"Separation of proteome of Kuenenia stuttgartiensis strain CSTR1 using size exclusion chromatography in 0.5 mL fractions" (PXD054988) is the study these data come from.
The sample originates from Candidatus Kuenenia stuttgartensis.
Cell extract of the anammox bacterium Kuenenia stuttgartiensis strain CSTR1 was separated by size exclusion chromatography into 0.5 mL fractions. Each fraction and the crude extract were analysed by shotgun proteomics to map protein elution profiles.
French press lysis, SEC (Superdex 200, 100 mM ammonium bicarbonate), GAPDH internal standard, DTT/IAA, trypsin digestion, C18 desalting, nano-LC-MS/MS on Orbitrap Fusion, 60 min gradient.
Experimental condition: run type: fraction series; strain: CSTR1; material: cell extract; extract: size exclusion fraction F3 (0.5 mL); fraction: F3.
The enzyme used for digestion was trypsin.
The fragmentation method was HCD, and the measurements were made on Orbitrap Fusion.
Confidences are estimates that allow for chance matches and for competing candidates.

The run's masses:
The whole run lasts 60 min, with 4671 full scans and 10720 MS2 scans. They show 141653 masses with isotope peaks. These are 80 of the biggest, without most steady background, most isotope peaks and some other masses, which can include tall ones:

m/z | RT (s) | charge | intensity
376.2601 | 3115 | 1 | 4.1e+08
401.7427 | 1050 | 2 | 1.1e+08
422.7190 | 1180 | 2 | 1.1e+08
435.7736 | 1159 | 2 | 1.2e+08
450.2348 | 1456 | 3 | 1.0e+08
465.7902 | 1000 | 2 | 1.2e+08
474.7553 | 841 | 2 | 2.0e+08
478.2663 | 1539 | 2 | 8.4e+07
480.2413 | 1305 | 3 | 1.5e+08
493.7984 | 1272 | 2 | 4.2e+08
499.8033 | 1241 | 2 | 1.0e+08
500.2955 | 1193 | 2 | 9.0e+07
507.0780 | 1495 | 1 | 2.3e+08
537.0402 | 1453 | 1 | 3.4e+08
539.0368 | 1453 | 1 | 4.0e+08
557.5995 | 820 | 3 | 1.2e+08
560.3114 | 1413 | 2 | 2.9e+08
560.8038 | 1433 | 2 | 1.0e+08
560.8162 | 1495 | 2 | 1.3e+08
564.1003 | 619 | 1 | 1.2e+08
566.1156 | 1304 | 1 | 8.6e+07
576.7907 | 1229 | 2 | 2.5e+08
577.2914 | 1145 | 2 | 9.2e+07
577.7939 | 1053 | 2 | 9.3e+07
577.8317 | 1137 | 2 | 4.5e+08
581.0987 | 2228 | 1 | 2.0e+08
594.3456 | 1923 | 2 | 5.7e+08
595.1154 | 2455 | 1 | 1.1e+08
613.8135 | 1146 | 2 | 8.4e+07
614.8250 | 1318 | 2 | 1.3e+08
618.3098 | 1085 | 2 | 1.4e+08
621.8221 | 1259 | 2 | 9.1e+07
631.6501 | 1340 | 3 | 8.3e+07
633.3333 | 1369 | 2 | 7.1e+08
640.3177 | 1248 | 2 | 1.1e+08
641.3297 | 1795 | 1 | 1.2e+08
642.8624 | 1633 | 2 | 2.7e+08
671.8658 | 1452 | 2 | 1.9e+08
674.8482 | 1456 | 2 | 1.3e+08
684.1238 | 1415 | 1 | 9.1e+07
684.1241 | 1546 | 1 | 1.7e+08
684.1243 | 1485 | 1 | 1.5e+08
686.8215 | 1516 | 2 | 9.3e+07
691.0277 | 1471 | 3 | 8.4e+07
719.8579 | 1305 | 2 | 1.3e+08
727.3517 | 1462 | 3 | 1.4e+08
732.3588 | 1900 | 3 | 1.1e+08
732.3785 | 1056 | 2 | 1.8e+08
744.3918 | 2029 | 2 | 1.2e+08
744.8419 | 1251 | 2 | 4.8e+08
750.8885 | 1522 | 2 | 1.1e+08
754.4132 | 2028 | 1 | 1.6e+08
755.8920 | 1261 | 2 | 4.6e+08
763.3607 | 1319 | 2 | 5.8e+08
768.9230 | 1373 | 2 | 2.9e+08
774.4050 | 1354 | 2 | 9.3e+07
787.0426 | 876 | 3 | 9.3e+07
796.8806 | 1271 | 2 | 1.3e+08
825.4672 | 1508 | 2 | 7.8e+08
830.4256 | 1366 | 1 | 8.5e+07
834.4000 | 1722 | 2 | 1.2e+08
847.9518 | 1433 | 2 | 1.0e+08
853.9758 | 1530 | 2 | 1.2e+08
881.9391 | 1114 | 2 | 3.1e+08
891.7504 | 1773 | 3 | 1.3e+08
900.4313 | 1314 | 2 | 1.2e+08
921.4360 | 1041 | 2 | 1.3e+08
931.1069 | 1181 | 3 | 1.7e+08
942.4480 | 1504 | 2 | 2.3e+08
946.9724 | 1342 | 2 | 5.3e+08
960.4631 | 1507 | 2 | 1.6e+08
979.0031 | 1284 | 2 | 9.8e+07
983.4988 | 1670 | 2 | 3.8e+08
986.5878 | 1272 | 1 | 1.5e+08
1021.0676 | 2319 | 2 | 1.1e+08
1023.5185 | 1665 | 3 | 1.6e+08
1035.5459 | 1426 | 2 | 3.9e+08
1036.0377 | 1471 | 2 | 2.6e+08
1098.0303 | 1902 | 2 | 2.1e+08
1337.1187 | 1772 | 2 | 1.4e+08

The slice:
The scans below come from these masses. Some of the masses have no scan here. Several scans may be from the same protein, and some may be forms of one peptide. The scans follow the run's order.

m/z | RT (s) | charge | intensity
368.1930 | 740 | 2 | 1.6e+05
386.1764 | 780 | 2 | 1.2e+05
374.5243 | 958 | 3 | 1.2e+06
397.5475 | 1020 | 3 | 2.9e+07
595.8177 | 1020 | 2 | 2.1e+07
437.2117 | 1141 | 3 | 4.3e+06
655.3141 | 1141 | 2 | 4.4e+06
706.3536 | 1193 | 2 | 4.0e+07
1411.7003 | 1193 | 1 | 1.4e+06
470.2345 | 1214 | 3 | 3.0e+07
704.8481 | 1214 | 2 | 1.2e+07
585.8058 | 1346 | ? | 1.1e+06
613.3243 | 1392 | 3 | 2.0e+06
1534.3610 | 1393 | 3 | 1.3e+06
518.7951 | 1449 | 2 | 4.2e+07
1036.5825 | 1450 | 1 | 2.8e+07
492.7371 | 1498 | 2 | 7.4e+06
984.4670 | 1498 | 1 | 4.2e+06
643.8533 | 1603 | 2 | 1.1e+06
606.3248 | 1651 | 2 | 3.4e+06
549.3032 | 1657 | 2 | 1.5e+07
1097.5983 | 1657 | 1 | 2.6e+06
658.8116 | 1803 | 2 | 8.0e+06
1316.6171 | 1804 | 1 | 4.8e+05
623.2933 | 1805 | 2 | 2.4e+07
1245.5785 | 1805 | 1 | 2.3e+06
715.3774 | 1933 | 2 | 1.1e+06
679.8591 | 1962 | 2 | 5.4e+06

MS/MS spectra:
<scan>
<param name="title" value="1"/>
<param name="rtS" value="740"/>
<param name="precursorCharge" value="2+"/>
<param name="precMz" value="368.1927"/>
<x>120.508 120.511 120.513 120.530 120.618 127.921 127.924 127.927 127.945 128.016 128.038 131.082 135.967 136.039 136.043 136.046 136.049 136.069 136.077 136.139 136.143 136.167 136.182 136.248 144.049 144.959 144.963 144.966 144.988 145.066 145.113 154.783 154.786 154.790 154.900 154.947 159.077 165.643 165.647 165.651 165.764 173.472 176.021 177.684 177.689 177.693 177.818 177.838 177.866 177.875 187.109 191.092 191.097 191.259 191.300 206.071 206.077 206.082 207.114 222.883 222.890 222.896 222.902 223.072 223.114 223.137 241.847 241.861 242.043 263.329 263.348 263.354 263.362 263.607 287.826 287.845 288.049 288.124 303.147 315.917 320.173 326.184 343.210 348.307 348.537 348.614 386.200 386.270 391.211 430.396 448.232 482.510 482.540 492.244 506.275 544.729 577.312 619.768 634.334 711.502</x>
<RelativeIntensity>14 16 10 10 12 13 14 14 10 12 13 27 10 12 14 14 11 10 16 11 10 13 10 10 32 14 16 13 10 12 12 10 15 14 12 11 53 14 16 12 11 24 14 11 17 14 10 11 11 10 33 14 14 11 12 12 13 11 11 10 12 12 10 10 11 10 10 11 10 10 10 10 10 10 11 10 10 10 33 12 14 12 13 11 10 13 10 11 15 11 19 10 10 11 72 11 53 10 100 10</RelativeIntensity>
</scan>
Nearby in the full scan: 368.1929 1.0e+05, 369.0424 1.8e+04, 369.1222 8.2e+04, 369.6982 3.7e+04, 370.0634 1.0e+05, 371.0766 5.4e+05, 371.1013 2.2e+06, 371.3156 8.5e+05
Possible identities: {"TGAYRPA": "98%"}
Source protein: Glutamate synthase (NADPH) large chain (KsCSTR_24380, Q1Q3W5, Kuenenia stuttgartiensis)
Annotation:
ion	m/z
y2	187.109
y3	343.210
y4	506.275
y5	577.312
y6	634.334
b2	159.077
y3-NH3	326.184
a2	131.082
int AYR	391.211
int GAYR	448.232
imm. Y	136.077

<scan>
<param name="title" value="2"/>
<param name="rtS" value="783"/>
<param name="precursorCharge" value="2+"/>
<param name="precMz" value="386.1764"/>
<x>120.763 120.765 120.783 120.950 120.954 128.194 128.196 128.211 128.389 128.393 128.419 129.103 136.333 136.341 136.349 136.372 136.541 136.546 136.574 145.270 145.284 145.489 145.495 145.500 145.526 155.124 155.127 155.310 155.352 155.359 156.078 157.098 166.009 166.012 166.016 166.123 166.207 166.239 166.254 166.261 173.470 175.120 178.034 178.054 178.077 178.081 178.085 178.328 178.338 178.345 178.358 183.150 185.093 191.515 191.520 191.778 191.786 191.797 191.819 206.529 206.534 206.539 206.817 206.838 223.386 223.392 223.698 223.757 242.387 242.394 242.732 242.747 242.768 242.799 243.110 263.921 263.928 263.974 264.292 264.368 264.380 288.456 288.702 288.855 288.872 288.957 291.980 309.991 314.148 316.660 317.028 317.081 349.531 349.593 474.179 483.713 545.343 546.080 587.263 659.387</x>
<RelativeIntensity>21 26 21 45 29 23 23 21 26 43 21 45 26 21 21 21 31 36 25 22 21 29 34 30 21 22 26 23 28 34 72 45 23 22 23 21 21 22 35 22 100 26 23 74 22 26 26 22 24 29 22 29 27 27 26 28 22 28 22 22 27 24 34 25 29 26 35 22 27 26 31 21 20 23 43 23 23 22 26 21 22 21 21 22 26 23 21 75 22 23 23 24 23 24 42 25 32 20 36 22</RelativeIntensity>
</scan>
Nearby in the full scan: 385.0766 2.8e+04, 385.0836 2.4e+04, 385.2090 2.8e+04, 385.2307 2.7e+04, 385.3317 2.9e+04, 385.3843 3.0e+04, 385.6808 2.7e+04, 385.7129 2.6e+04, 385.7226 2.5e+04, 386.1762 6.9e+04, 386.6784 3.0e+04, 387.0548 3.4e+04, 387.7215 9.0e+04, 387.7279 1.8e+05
Possible identities: {"SPLC(cam)ASH": "70%"}
Source protein: Glutamate synthase (NADPH) large chain (KsCSTR_24380, Q1Q3W5, Kuenenia stuttgartiensis), if the peptide is right
Annotation:
ion	m/z
y1	156.078
y2	243.110
y3	314.148
y4	474.179
y5	587.263
b2	185.093
a2	157.098

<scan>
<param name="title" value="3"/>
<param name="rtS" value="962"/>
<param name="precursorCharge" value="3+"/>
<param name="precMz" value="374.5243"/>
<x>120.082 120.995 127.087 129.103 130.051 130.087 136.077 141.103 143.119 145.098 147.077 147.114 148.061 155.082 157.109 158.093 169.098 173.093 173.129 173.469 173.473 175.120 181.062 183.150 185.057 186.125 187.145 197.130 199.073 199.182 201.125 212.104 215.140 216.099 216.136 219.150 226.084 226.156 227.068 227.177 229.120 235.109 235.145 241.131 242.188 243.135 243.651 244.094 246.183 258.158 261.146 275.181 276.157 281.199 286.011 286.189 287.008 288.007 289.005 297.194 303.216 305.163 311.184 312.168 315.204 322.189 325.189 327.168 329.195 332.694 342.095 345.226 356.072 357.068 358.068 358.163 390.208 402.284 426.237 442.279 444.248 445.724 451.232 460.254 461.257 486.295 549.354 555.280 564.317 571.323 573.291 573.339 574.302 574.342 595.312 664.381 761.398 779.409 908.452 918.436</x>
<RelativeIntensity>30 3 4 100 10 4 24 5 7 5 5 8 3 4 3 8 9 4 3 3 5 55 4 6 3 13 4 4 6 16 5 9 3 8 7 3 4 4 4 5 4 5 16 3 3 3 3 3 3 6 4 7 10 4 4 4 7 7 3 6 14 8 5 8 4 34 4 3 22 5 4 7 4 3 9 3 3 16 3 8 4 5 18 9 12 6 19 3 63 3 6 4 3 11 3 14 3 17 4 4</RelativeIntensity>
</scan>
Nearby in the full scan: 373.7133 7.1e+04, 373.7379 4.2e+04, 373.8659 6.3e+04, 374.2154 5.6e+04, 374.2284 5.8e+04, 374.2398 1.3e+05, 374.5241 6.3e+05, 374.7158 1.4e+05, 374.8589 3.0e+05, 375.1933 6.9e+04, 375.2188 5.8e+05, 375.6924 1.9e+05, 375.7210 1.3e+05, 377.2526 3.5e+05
Possible identities: {"VNEDDFVKR": "99%"}
Source protein: Glutamate synthase (NADPH) large chain (KsCSTR_24380, Q1Q3W5, Kuenenia stuttgartiensis)
Annotation:
ion	m/z
y1	175.120
y2	303.216
y3	402.284
y4	549.354
y4²⁺	275.181
y5	664.381
y5²⁺	332.694
y6	779.409
y6²⁺	390.208
y7	908.452
y1-H2O	157.109
y1-NH3	158.093
y2-NH3	286.189
y6-H2O	761.398
y7-H2O²⁺	445.724
a2	186.125
imm. F	120.082

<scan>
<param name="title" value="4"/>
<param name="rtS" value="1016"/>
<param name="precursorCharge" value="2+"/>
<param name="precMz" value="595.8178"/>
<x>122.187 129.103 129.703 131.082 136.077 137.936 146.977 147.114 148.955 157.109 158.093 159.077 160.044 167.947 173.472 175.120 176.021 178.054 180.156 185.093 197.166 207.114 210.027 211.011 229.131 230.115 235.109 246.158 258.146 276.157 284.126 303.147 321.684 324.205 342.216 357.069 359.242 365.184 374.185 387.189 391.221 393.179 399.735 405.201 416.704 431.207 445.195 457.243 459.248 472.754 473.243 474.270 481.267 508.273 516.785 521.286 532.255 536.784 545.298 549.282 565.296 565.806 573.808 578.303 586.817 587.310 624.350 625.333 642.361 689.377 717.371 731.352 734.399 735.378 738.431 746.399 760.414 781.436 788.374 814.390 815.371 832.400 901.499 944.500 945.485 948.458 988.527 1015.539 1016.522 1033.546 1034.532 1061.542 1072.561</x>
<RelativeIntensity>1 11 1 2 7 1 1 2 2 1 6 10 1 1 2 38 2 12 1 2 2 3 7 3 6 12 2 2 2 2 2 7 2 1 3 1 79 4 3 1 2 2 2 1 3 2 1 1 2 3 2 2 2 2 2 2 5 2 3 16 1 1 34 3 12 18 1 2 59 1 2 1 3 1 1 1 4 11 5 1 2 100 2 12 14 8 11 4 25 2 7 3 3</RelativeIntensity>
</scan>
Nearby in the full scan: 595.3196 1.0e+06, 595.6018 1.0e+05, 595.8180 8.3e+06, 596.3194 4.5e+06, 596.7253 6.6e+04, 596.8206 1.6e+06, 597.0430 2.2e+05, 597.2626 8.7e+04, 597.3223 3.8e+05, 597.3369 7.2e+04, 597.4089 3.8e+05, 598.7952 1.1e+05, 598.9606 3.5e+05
Possible identities: {"TGAYRPADLAR": "99%"}
Source protein: Glutamate synthase (NADPH) large chain (KsCSTR_24380, Q1Q3W5, Kuenenia stuttgartiensis)
Annotation:
ion	m/z
y1	175.120
y2	246.158
y3	359.242
y4	474.270
y6	642.361
y6²⁺	321.684
y7²⁺	399.735
y8²⁺	481.267
y9²⁺	516.785
b2	159.077
b3	230.115
b4	393.179
b5	549.282
b7	717.371
b8	832.400
b8²⁺	416.704
b9	945.485
b9²⁺	473.243
b10	1016.522
y1-H2O	157.109
y1-NH3	158.093
y2-NH3	229.131
y3-NH3	342.216
y4-NH3	457.243
y6-H2O	624.350
y6-NH3	625.333
y7-NH3	781.436
y7-NH3²⁺	391.221
y8-NH3	944.500
y8-NH3²⁺	472.754
y9-NH3	1015.539
y9-NH3²⁺	508.273
y10-NH3	1072.561
y10-NH3²⁺	536.784
b5-NH3	532.255
b8-H2O	814.390
b8-NH3	815.371
a2	131.082
a4	365.184
a5	521.286
a7	689.377
a10	988.527
precursor-H2O²⁺	586.817
precursor-NH3²⁺	587.310
int AY-CO	207.114
int AY	235.109
int PAD	284.126
imm. Y	136.077
Likely interfering peptide: KISDIEVEEK/2 at m/z 595.32, with y1 147.114, y2 276.157, y3 405.201, y6 746.399, y8 948.458, y9 1061.542

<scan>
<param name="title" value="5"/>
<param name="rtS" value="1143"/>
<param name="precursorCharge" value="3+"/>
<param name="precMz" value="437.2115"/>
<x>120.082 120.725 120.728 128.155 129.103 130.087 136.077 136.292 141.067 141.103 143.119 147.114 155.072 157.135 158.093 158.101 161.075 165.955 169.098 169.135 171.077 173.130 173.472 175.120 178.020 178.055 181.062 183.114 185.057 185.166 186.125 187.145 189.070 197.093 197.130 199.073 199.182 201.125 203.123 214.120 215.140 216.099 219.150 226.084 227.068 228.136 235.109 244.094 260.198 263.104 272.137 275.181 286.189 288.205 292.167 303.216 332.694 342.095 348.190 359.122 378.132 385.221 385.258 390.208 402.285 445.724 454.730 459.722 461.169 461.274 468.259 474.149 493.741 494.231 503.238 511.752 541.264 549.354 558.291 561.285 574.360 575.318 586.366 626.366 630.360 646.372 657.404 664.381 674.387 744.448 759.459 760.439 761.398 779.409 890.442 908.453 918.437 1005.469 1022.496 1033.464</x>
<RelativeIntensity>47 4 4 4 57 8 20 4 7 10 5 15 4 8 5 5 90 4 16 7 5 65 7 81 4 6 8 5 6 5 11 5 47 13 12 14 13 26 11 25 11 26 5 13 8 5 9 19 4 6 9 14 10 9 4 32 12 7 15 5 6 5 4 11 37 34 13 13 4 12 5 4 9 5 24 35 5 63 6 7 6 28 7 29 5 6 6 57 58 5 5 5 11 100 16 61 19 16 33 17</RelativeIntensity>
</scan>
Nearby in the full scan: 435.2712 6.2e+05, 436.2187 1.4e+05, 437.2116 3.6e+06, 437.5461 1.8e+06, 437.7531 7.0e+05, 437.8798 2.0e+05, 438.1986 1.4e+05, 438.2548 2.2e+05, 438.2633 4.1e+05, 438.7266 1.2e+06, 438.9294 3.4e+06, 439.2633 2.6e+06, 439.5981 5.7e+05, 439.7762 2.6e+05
Relative to scan 3, this peptide measures about 188.06 Da heavier. Shared peaks include that scan's y3, y4, y4²⁺, y5, y5²⁺, y6, y6²⁺ and y7.
Possible identities: {"GMVNEDDFVKR": "99%"}
Source protein: Glutamate synthase (NADPH) large chain (KsCSTR_24380, Q1Q3W5, Kuenenia stuttgartiensis)
Annotation:
ion	m/z
y1	175.120
y2	303.216
y3	402.285
y4	549.354
y4²⁺	275.181
y5	664.381
y5²⁺	332.694
y6	779.409
y6²⁺	390.208
y7	908.453
y7²⁺	454.730
y8	1022.496
y8²⁺	511.752
y9²⁺	561.285
b2	189.070
y1-NH3	158.093
y2-NH3	286.189
y3-NH3	385.258
y5-H2O	646.372
y6-H2O	761.398
y7-H2O	890.442
y7-H2O²⁺	445.724
y8-NH3	1005.469
y8-NH3²⁺	503.238
a2	161.075
int VN-CO	186.125
int VN	214.120
int NE-CO	216.099
int NE-H2O	226.084
int DF-CO	235.109
int NE	244.094
int DF	263.104
int NED	359.122
int DDF	378.132
int NEDD	474.149
imm. F	120.082

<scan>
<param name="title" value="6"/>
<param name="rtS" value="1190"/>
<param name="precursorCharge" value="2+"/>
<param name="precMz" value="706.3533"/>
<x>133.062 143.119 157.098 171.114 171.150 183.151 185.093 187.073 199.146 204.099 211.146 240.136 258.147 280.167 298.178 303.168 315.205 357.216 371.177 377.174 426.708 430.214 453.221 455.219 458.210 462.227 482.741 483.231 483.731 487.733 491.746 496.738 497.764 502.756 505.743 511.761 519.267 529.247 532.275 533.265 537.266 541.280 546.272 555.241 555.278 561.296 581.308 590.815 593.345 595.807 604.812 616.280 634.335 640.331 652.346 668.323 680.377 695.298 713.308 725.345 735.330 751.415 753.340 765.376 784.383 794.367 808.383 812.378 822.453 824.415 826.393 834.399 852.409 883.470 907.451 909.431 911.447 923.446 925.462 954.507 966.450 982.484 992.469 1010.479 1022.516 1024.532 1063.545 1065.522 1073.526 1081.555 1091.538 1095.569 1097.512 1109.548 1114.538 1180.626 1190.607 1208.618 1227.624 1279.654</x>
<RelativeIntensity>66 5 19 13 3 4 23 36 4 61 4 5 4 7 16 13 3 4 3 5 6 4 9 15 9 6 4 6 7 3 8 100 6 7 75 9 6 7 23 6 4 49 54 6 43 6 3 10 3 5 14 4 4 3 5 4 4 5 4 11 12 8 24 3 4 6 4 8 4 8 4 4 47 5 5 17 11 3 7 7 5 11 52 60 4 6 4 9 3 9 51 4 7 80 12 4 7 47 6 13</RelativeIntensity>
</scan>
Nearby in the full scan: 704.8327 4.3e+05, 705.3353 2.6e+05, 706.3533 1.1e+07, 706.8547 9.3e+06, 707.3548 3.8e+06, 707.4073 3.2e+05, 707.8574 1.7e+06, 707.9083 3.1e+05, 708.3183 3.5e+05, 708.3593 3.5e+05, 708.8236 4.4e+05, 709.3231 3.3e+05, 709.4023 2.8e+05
Possible identities: {"SPLC(cam)ASHVGTVVAN": "99%"}
Source protein: Glutamate synthase (NADPH) large chain (KsCSTR_24380, Q1Q3W5, Kuenenia stuttgartiensis)
Annotation:
ion	m/z
y1	133.062
y2	204.099
y3	303.168
y9	883.470
y10	954.507
y11	1114.538
y12	1227.624
b2	185.093
b3	298.178
b4	458.210
b5	529.247
b6	616.280
b7	753.340
b7²⁺	377.174
b8	852.409
b8²⁺	426.708
b9	909.431
b9²⁺	455.219
b10	1010.479
b10²⁺	505.743
b11	1109.548
b11²⁺	555.278
b12	1208.618
b12²⁺	604.812
b13	1279.654
b13²⁺	640.331
y2-NH3	187.073
y11-NH3	1097.512
b3-H2O	280.167
b7-H2O	735.330
b8-H2O	834.399
b10-H2O	992.469
b10-H2O²⁺	496.738
b11-H2O	1091.538
b11-H2O²⁺	546.272
b12-H2O	1190.607
b12-H2O²⁺	595.807
a2	157.098
a4	430.214
a7	725.345
a8	824.415
a10	982.484
a11	1081.555
a12	1180.626
int VA-CO	143.119
int VA	171.114
int VV-CO	171.150
int PL-CO	183.151
int VV	199.146
int PL	211.146
int VGT-H2O	240.136
int VGT	258.147
int VGTV	357.216
int PLC(cam)	371.177

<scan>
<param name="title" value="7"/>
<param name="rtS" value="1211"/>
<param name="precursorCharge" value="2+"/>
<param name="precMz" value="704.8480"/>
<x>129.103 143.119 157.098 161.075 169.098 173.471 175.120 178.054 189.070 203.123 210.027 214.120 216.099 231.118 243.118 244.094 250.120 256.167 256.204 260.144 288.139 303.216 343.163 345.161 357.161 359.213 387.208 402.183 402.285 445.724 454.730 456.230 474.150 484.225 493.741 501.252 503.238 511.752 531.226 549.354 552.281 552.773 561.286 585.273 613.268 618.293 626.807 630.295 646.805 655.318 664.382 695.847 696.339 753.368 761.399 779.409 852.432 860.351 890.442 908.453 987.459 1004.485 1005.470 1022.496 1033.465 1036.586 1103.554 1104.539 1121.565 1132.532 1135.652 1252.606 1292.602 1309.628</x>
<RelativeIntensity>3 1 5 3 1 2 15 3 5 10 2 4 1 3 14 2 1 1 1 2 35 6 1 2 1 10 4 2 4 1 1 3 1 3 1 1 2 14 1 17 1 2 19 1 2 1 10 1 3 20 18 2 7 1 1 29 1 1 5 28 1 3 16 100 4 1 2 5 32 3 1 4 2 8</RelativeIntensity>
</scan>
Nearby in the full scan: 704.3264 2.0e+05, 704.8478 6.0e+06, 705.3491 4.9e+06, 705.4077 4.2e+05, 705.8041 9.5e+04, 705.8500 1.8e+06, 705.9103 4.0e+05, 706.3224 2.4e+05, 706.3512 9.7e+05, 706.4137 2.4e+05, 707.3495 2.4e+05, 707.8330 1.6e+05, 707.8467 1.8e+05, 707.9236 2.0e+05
Relative to scan 5, the neutral mass is about 99.07 Da heavier. Recurring here: that scan's y4, y5, y6, y7, y7²⁺, y8, y8²⁺ and y9²⁺. Shifted by that mass: that scan's b2 to 288.139 (b3 here).
Possible identities: {"VGMVNEDDFVKR": "99%"}
Source protein: Glutamate synthase (NADPH) large chain (KsCSTR_24380, Q1Q3W5, Kuenenia stuttgartiensis)
Annotation:
ion	m/z
y1	175.120
y2	303.216
y3	402.285
y4	549.354
y5	664.382
y6	779.409
y7	908.453
y7²⁺	454.730
y8	1022.496
y8²⁺	511.752
y9	1121.565
y9²⁺	561.286
y10	1252.606
y10²⁺	626.807
y11	1309.628
y11²⁺	655.318
b2	157.098
b3	288.139
b4	387.208
b5	501.252
b6	630.295
b8	860.351
y6-H2O	761.399
y7-H2O	890.442
y7-H2O²⁺	445.724
y8-H2O	1004.485
y8-NH3	1005.470
y8-NH3²⁺	503.238
y9-H2O	1103.554
y9-NH3	1104.539
y9-H2O²⁺	552.281
y9-NH3²⁺	552.773
y10-NH3²⁺	618.293
y11-NH3	1292.602
y11-NH3²⁺	646.805
b5-NH3	484.225
b6-NH3	613.268
a2	129.103
a3	260.144
a4	359.213
precursor-H2O²⁺	695.847
precursor-NH3²⁺	696.339
int GM-CO	161.075
int GM	189.070
int MV-CO	203.123
int VN	214.120
int NE-CO	216.099
int MV	231.118
int NE	244.094
int VNE	343.163
int MVN	345.161
int GMVN	402.183
int NEDD	474.150

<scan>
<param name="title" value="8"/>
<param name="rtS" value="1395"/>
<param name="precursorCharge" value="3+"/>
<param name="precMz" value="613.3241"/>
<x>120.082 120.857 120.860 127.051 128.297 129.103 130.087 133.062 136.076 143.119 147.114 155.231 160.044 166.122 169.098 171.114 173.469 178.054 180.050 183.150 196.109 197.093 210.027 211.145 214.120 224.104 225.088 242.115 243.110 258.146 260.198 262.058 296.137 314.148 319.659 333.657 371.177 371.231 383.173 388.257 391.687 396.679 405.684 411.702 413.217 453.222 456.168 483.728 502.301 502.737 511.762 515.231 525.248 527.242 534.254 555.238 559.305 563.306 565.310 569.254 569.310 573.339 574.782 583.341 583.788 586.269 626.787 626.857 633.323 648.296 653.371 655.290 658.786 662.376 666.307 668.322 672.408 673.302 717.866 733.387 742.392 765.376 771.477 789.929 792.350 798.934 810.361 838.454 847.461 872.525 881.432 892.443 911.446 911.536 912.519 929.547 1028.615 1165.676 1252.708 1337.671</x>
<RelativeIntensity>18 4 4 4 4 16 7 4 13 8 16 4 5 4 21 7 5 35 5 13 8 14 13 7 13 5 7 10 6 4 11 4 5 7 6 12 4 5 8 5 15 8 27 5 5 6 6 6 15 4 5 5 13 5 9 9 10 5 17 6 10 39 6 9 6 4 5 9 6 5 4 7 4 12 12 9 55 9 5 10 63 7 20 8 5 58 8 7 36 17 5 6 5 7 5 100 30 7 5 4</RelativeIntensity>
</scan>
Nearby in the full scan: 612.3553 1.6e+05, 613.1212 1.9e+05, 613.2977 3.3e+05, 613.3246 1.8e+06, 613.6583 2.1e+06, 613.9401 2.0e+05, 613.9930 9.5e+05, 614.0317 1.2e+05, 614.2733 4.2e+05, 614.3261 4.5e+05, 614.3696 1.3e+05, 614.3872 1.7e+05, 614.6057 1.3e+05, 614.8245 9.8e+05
Possible identities: {"(cam)-SPLC(cam)ASHVGTVVANQIK": "75%"}
Source protein: Glutamate synthase (NADPH) large chain (KsCSTR_24380, Q1Q3W5, Kuenenia stuttgartiensis), if the peptide is right
Annotation:
ion	m/z
y1	147.114
y2	260.198
y3	388.257
y4	502.301
y5	573.339
y6	672.408
y7	771.477
y8	872.525
y9	929.547
y10	1028.615
y11	1165.676
y11²⁺	583.341
y12	1252.708
y12²⁺	626.857
y13²⁺	662.376
y14²⁺	742.392
y15²⁺	798.934
y16²⁺	847.461
y16³⁺	565.310
b2	242.115
b4	515.231
b5	586.269
b6	673.302
b7	810.361
b7²⁺	405.684
b9²⁺	483.728
b10²⁺	534.254
b11²⁺	583.788
b12²⁺	633.323
y1-H2O	129.103
y1-NH3	130.087
y3-NH3	371.231
y9-H2O	911.536
y9-NH3	912.519
y13-H2O²⁺	653.371
y14-H2O²⁺	733.387
y15-H2O²⁺	789.929
y16-H2O²⁺	838.454
b2-H2O	224.104
b6-H2O	655.290
b7-H2O	792.350
b7-H2O²⁺	396.679
b10-H2O²⁺	525.248
b11-H2O²⁺	574.782
a2	214.120
int VA-CO	143.119
int VA	171.114
int PL-CO	183.150
int PL	211.145
int NQ	243.110
int VGT	258.146
int ASH	296.137
int ANQ	314.148
int PLC(cam)	371.177
int VANQ	413.217
int C(cam)ASH	456.168
int PLC(cam)ASH	666.307

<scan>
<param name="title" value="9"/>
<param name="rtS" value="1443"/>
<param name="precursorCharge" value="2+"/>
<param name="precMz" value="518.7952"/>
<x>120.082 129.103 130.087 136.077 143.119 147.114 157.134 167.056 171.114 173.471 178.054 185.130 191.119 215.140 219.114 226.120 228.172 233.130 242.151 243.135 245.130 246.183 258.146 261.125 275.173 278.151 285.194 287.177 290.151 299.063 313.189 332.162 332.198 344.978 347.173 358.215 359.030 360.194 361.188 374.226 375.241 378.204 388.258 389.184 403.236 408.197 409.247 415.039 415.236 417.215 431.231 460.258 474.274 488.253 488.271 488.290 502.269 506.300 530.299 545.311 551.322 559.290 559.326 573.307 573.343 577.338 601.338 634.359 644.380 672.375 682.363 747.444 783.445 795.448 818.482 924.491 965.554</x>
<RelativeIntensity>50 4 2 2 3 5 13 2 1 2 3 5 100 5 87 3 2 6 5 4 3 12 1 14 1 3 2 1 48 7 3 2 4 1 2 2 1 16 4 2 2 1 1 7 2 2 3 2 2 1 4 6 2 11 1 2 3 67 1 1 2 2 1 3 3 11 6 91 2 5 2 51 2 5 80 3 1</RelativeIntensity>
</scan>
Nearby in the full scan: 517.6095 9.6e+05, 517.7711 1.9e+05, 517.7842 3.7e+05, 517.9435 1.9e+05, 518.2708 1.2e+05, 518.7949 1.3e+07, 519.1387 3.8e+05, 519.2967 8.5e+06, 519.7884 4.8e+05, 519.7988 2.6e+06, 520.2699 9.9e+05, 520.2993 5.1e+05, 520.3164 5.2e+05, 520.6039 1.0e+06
Possible identities: {"AFALGAPYVK": "99%"}
Source protein: Glutamate synthase (NADPH) large chain (KsCSTR_24380, Q1Q3W5, Kuenenia stuttgartiensis)
Annotation:
ion	m/z
y1	147.114
y2	246.183
y3	409.247
y4	506.300
y5	577.338
y6	634.359
y7	747.444
y7²⁺	374.226
y8	818.482
y9	965.554
b2	219.114
b3	290.151
b4	403.236
b5	460.258
y1-H2O	129.103
y1-NH3	130.087
y2-H2O	228.172
y4-H2O	488.290
a2	191.119
a4	375.241
int LG-CO	143.119
int AL-CO	157.134
int LG	171.114
int AL	185.130
int GAP	226.120
int PY-CO	233.130
int ALG	242.151
int PY	261.125
int ALGA	313.189
int APY	332.162
int FAL	332.198
int PYV	360.194
int GAPY	389.184
int APYV	431.231
imm. F	120.082
imm. Y	136.077

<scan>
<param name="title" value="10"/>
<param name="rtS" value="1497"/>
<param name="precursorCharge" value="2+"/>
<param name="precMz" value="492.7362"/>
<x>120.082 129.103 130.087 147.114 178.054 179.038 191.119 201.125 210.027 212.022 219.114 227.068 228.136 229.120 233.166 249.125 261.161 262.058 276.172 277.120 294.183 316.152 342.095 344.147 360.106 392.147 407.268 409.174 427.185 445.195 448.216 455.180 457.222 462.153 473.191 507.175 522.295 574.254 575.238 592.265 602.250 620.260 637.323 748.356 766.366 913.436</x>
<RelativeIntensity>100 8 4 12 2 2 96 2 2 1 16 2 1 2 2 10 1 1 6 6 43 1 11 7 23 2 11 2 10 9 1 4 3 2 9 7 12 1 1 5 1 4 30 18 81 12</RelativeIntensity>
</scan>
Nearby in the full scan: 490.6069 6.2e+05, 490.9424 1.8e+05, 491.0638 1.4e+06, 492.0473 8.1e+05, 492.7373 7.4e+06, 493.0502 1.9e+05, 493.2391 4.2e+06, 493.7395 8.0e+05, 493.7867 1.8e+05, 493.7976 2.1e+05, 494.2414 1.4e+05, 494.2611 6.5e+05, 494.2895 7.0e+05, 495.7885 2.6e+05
Possible identities: {"AFEDDIFK": "99%"}
Source protein: Glutamate synthase (NADPH) large chain (KsCSTR_24380, Q1Q3W5, Kuenenia stuttgartiensis)
Annotation:
ion	m/z
y1	147.114
y2	294.183
y3	407.268
y4	522.295
y5	637.323
y6	766.366
y7	913.436
y7²⁺	457.222
b2	219.114
y1-H2O	129.103
y1-NH3	130.087
y2-H2O	276.172
y6-H2O	748.356
y7-H2O²⁺	448.216
a2	191.119
int DI-CO	201.125
int DI	229.120
int IF-CO	233.166
int FE-CO	249.125
int IF	261.161
int FE	277.120
int EDD-H2O	342.095
int DDI	344.147
int EDD	360.106
int FED	392.147
int EDDI	473.191
int FEDD	507.175
imm. F	120.082

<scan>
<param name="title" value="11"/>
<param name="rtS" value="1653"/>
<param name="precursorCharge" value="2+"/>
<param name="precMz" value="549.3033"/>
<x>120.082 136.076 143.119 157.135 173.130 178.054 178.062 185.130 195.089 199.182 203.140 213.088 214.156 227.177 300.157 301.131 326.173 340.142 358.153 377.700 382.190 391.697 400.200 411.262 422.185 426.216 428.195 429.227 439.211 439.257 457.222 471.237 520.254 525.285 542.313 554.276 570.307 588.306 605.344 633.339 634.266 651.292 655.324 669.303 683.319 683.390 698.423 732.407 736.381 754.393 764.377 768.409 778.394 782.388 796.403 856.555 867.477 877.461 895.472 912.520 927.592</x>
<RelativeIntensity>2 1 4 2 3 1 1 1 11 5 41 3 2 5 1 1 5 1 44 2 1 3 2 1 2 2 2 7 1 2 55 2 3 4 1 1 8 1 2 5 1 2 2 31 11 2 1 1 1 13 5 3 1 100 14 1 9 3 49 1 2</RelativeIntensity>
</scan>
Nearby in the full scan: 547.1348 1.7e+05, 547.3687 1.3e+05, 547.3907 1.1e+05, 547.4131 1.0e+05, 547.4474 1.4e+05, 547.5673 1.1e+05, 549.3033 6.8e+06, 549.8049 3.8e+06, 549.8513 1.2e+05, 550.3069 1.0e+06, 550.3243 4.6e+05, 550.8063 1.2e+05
Possible identities: {"GHYVPDIILA": "99%"}
Source protein: Glutamate synthase (NADPH) large chain (KsCSTR_24380, Q1Q3W5, Kuenenia stuttgartiensis)
Annotation:
ion	m/z
y2	203.140
b2	195.089
b3	358.153
b4	457.222
b5	554.276
b6	669.303
b7	782.388
b7²⁺	391.697
b8	895.472
y2-H2O	185.130
b3-H2O	340.142
b4-H2O	439.211
b6-H2O	651.292
b7-H2O	764.377
b8-H2O	877.461
a4	429.227
a7	754.393
a8	867.477
int II-CO	199.182
int PD	213.088
int II	227.177
int HY	301.131
int PDI	326.173
int HYV	400.200
int PDII	439.257
imm. Y	136.076

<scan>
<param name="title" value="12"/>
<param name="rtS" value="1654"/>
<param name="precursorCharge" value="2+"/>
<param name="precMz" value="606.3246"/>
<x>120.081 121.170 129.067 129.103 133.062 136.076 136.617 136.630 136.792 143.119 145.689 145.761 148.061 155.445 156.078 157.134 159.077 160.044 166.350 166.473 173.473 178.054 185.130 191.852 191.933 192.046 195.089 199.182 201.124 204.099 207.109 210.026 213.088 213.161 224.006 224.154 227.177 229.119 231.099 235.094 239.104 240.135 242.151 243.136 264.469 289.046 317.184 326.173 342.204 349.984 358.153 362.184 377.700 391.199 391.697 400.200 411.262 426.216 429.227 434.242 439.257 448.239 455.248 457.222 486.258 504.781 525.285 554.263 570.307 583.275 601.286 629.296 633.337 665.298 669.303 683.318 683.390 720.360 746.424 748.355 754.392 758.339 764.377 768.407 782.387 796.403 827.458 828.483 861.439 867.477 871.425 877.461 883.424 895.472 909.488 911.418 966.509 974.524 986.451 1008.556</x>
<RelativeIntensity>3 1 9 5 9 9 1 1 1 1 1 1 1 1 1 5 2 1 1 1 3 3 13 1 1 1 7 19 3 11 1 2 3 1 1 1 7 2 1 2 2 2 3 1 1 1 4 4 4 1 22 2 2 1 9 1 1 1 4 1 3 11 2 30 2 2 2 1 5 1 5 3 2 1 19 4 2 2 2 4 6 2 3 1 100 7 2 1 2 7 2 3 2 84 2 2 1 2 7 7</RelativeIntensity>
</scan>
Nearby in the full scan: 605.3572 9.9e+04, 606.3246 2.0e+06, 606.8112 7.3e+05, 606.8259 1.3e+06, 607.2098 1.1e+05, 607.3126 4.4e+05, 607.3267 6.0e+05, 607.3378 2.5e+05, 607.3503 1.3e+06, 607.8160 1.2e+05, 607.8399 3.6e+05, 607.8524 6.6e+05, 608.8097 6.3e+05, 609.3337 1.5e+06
Compared with scan 11, the neutral mass is about 114.04 Da heavier. Shared peaks include that scan's b2, b3, b4, b6, b7, b7²⁺ and b8. Moved by the same mass: scan 11's y2 to 317.184 (y4 here).
Possible identities: {"GHYVPDIILAGG": "99%"}
Source protein: Glutamate synthase (NADPH) large chain (KsCSTR_24380, Q1Q3W5, Kuenenia stuttgartiensis)
Annotation:
ion	m/z
y2	133.062
y3	204.099
y4	317.184
b2	195.089
b3	358.153
b4	457.222
b6	669.303
b7	782.387
b7²⁺	391.697
b8	895.472
b8²⁺	448.239
b9	1008.556
b9²⁺	504.781
b7-H2O	764.377
b8-H2O	877.461
a4	429.227
a7	754.392
a8	867.477
int AG	129.067
int LA-CO	157.134
int LA	185.130
int II-CO	199.182
int DI-CO	201.124
int PD	213.088
int II	227.177
int DI	229.119
int LAG	242.151
int PDI	326.173
int DII	342.204
int HYV	400.200
int PDII	439.257
imm. Y	136.076

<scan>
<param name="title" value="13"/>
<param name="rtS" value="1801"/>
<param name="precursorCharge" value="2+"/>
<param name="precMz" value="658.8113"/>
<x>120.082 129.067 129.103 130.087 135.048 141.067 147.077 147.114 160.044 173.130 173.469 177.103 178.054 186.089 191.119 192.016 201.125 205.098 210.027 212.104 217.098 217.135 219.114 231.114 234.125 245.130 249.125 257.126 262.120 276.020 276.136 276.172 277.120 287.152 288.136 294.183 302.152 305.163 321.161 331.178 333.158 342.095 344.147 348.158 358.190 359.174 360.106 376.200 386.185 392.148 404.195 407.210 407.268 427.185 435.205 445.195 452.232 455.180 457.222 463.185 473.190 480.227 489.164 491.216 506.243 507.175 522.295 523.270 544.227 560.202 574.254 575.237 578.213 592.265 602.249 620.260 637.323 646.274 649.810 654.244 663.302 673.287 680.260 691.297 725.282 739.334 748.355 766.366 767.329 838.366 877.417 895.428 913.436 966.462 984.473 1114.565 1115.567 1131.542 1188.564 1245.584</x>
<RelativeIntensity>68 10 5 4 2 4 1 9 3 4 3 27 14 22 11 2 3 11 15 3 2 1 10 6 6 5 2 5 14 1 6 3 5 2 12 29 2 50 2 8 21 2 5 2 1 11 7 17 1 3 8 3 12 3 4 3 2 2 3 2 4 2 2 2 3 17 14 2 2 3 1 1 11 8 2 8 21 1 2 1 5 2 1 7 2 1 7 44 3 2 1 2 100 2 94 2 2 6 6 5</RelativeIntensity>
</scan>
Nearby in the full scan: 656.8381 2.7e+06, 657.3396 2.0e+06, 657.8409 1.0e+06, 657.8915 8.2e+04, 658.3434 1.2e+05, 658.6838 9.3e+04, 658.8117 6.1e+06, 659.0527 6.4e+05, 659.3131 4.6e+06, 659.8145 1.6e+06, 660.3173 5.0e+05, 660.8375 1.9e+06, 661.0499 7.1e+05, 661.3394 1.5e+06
Against scan 10, the neutral mass is about 332.15 Da heavier. Shared peaks include scan 10's y1, y2, y3, y4, y5, y6, y7 and y7²⁺.
Possible identities: {"AGGFAFEDDIFK": "99%"}
Source protein: Glutamate synthase (NADPH) large chain (KsCSTR_24380, Q1Q3W5, Kuenenia stuttgartiensis)
Annotation:
ion	m/z
y1	147.114
y2	294.183
y3	407.268
y4	522.295
y5	637.323
y6	766.366
y7	913.436
y7²⁺	457.222
y8	984.473
y9	1131.542
y10	1188.564
y11	1245.584
b2	129.067
b3	186.089
b4	333.158
b5	404.195
y1-H2O	129.103
y1-NH3	130.087
y2-H2O	276.172
y6-H2O	748.355
y7-H2O	895.428
y8-H2O	966.462
b5-H2O	386.185
a4	305.163
a5	376.200
precursor-H2O²⁺	649.810
int GF-CO	177.103
int FA-CO	191.119
int GF	205.098
int FA	219.114
int FE-CO	249.125
int GGF	262.120
int GFA	276.136
int FE	277.120
int EDD-H2O	342.095
int DDI	344.147
int AFE	348.158
int EDD	360.106
int FED	392.148
int AFED	463.185
int EDDI	473.190
int DDIF	491.216
int FEDD	507.175
imm. F	120.082

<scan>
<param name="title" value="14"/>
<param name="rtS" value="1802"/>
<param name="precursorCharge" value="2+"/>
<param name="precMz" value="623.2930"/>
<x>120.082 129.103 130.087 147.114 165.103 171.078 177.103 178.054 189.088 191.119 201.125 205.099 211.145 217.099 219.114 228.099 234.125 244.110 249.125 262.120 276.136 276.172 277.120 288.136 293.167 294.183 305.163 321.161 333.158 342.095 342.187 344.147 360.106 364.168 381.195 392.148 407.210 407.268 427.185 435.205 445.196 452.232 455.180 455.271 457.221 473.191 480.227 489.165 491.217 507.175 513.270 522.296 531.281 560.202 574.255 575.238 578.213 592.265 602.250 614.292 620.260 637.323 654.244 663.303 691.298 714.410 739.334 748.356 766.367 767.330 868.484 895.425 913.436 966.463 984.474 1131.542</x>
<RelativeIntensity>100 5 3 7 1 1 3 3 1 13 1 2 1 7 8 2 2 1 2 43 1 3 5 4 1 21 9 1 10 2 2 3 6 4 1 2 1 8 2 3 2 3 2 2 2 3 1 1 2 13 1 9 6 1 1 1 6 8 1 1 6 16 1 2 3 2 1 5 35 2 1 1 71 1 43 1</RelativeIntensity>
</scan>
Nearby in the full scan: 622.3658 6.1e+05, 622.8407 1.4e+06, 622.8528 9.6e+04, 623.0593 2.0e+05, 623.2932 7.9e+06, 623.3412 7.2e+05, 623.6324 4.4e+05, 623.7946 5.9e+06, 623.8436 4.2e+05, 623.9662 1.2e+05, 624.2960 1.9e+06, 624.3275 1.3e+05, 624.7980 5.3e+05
Relative to scan 13, this peptide measures about 71.04 Da lighter. Shared peaks include that scan's y3, y4, y5, y6, y7, y7²⁺, y8 and y9. Shifted by that mass: that scan's b4 to 262.120 (b3 here), b5 to 333.158 (b4 here).
Possible identities: {"GGFAFEDDIFK": "99%"}
Source protein: Glutamate synthase (NADPH) large chain (KsCSTR_24380, Q1Q3W5, Kuenenia stuttgartiensis)
Annotation:
ion	m/z
y1	147.114
y2	294.183
y3	407.268
y4	522.296
y5	637.323
y6	766.367
y7	913.436
y7²⁺	457.221
y8	984.474
y9	1131.542
b3	262.120
b4	333.158
b5	480.227
y1-H2O	129.103
y1-NH3	130.087
y2-H2O	276.172
y6-H2O	748.356
y7-H2O	895.425
y8-H2O	966.463
b3-H2O	244.110
a3	234.125
a4	305.163
a5	452.232
precursor-H2O²⁺	614.292
int GF-CO	177.103
int FA-CO	191.119
int GF	205.099
int FA	219.114
int FE-CO	249.125
int GFA	276.136
int FE	277.120
int EDD-H2O	342.095
int DDI	344.147
int EDD	360.106
int FED	392.148
int EDDI	473.191
int DDIF	491.217
int FEDD	507.175
imm. F	120.082

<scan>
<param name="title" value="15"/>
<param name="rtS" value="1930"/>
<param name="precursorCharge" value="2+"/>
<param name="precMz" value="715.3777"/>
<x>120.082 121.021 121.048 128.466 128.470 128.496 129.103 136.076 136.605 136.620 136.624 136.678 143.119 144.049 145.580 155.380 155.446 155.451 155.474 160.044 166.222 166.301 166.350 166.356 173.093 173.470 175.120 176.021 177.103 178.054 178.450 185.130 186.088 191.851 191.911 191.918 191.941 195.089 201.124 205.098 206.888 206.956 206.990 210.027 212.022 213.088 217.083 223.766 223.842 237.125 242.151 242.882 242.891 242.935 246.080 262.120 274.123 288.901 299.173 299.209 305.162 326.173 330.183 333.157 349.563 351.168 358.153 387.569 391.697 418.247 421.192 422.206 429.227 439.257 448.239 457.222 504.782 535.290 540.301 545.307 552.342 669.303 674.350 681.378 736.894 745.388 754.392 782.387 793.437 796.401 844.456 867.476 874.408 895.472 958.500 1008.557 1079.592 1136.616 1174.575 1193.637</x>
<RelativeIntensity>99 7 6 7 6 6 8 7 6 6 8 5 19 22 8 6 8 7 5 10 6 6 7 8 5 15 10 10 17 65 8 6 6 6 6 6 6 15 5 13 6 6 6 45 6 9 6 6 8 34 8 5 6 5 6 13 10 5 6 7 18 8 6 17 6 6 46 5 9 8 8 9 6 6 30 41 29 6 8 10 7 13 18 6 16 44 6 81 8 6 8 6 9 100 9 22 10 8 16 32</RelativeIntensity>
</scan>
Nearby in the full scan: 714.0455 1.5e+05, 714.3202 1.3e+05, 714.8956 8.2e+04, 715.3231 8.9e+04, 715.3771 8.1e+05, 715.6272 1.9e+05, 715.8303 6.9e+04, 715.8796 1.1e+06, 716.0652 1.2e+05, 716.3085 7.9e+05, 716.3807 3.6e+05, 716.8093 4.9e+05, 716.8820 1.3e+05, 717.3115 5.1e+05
Relative to scan 12, the neutral mass is about 218.11 Da heavier. Shared peaks include scan 12's b4, b6, b7, b7²⁺, b8, b8²⁺, b9 and b9²⁺. Moved by the same mass: scan 12's y2 to 351.168 (y4 here), y3 to 422.206 (y5 here), y4 to 535.290 (y6 here).
Possible identities: {"GHYVPDIILAGGFA": "99%"}
Source protein: Glutamate synthase (NADPH) large chain (KsCSTR_24380, Q1Q3W5, Kuenenia stuttgartiensis)
Annotation:
ion	m/z
y2	237.125
y4	351.168
y5	422.206
y6	535.290
b2	195.089
b3	358.153
b4	457.222
b6	669.303
b7	782.387
b7²⁺	391.697
b8	895.472
b8²⁺	448.239
b9	1008.557
b9²⁺	504.782
b10	1079.592
b10²⁺	540.301
b11	1136.616
b12	1193.637
y4-H2O	333.157
a4	429.227
a7	754.392
a8	867.476
int GF-CO	177.103
int LA	185.130
int AGG	186.088
int GF	205.098
int PD	213.088
int LAG	242.151
int GGF	262.120
int LAGG	299.173
int PDI	326.173
int PDII	439.257
int PDIIL	552.342
imm. F	120.082
imm. Y	136.076

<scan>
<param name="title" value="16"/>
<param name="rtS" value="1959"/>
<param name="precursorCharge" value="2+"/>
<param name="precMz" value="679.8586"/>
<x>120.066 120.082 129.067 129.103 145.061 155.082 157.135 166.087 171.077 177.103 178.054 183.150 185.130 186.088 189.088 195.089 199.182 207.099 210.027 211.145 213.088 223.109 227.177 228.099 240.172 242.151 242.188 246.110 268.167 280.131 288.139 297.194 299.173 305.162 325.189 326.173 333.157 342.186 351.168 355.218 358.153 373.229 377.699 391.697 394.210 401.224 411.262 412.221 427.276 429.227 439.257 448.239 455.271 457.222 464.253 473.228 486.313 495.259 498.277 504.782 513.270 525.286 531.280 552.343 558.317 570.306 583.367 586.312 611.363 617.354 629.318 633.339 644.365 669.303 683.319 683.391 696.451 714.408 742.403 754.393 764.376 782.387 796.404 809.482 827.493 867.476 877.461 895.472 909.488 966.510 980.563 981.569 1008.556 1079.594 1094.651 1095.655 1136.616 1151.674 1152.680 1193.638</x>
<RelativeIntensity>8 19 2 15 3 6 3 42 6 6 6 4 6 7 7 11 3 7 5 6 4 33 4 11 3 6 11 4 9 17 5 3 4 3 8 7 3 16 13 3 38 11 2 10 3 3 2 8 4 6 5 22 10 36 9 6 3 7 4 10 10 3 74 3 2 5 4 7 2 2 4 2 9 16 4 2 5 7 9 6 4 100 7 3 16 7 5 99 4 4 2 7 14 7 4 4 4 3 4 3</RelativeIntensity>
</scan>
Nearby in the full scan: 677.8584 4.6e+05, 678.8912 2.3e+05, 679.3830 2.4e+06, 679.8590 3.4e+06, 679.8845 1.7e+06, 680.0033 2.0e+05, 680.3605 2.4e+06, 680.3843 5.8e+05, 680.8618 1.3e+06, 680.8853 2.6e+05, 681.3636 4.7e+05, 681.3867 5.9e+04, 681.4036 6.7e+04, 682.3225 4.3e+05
Compared with scan 15, the neutral mass is about 71.04 Da lighter. The peaks in common include scan 15's b7²⁺, b8, b8²⁺, b9, b9²⁺, b10, b11 and b12. Moved by the same mass: that scan's y2 to 166.087 (y1 here), y4 to 280.131 (y3 here), y5 to 351.168 (y4 here), y6 to 464.253 (y5 here).
Possible identities: {"GHYVPDIILAGGF": "99%"}
Source protein: Glutamate synthase (NADPH) large chain (KsCSTR_24380, Q1Q3W5, Kuenenia stuttgartiensis)
Annotation:
ion	m/z
y1	166.087
y2	223.109
y3	280.131
y4	351.168
y5	464.253
b2	195.089
b3	358.153
b4	457.222
b6	669.303
b7	782.387
b7²⁺	391.697
b8	895.472
b8²⁺	448.239
b9	1008.556
b9²⁺	504.782
b10	1079.594
b11	1136.616
b12	1193.638
y4-H2O	333.157
b7-H2O	764.376
b8-H2O	877.461
a4	429.227
a7	754.393
a8	867.476
a9	980.563
int AG	129.067
int LA-CO	157.135
int LA	185.130
int AGG	186.088
int II-CO	199.182
int PD	213.088
int II	227.177
int LAG	242.151
int LAGG	299.173
int PDI	326.173
int PDII	439.257
int PDIIL	552.343
imm. F	120.082

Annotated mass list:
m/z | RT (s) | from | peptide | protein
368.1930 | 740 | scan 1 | TGAYRPA | Glutamate synthase (NADPH) large chain (Q1Q3W5)
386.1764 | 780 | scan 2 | SPLC(cam)ASH (uncertain) | Glutamate synthase (NADPH) large chain (Q1Q3W5), if the peptide is right
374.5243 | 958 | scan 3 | VNEDDFVKR | Glutamate synthase (NADPH) large chain (Q1Q3W5)
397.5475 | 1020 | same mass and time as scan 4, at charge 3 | TGAYRPADLAR | Glutamate synthase (NADPH) large chain (Q1Q3W5)
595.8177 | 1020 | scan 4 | TGAYRPADLAR | Glutamate synthase (NADPH) large chain (Q1Q3W5)
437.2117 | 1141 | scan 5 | GMVNEDDFVKR | Glutamate synthase (NADPH) large chain (Q1Q3W5)
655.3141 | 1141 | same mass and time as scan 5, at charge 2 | GMVNEDDFVKR | Glutamate synthase (NADPH) large chain (Q1Q3W5)
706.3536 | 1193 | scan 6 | SPLC(cam)ASHVGTVVAN | Glutamate synthase (NADPH) large chain (Q1Q3W5)
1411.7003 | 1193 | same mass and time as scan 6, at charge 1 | SPLC(cam)ASHVGTVVAN | Glutamate synthase (NADPH) large chain (Q1Q3W5)
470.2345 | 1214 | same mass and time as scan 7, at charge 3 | VGMVNEDDFVKR | Glutamate synthase (NADPH) large chain (Q1Q3W5)
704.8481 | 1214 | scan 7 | VGMVNEDDFVKR | Glutamate synthase (NADPH) large chain (Q1Q3W5)
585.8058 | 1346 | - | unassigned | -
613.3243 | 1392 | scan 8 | (cam)-SPLC(cam)ASHVGTVVANQIK (uncertain) | Glutamate synthase (NADPH) large chain (Q1Q3W5), if the peptide is right
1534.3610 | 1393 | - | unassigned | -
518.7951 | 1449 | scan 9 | AFALGAPYVK | Glutamate synthase (NADPH) large chain (Q1Q3W5)
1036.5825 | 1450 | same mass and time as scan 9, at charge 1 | AFALGAPYVK | Glutamate synthase (NADPH) large chain (Q1Q3W5)
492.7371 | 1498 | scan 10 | AFEDDIFK | Glutamate synthase (NADPH) large chain (Q1Q3W5)
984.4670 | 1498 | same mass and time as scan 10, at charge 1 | AFEDDIFK | Glutamate synthase (NADPH) large chain (Q1Q3W5)
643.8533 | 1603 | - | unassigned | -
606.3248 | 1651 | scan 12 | GHYVPDIILAGG | Glutamate synthase (NADPH) large chain (Q1Q3W5)
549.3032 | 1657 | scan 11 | GHYVPDIILA | Glutamate synthase (NADPH) large chain (Q1Q3W5)
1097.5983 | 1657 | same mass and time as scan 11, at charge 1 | GHYVPDIILA | Glutamate synthase (NADPH) large chain (Q1Q3W5)
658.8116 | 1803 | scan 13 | AGGFAFEDDIFK | Glutamate synthase (NADPH) large chain (Q1Q3W5)
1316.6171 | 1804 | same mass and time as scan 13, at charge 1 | AGGFAFEDDIFK | Glutamate synthase (NADPH) large chain (Q1Q3W5)
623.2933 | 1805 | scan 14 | GGFAFEDDIFK | Glutamate synthase (NADPH) large chain (Q1Q3W5)
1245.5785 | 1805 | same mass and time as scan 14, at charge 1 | GGFAFEDDIFK | Glutamate synthase (NADPH) large chain (Q1Q3W5)
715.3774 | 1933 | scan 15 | GHYVPDIILAGGFA | Glutamate synthase (NADPH) large chain (Q1Q3W5)
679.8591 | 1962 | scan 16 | GHYVPDIILAGGF | Glutamate synthase (NADPH) large chain (Q1Q3W5)

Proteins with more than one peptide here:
- Scans 1, 3, 4, 5, 6, 7, 9, 10, 11, 12, 13, 14, 15 and 16: 14 peptides of Glutamate synthase (NADPH) large chain (KsCSTR_24380, Q1Q3W5, Kuenenia stuttgartiensis). These scans cover residues 276-287, 303-313, 368-398 and 405-418 of its 579 residues. Scans 2 and 8 may belong here too.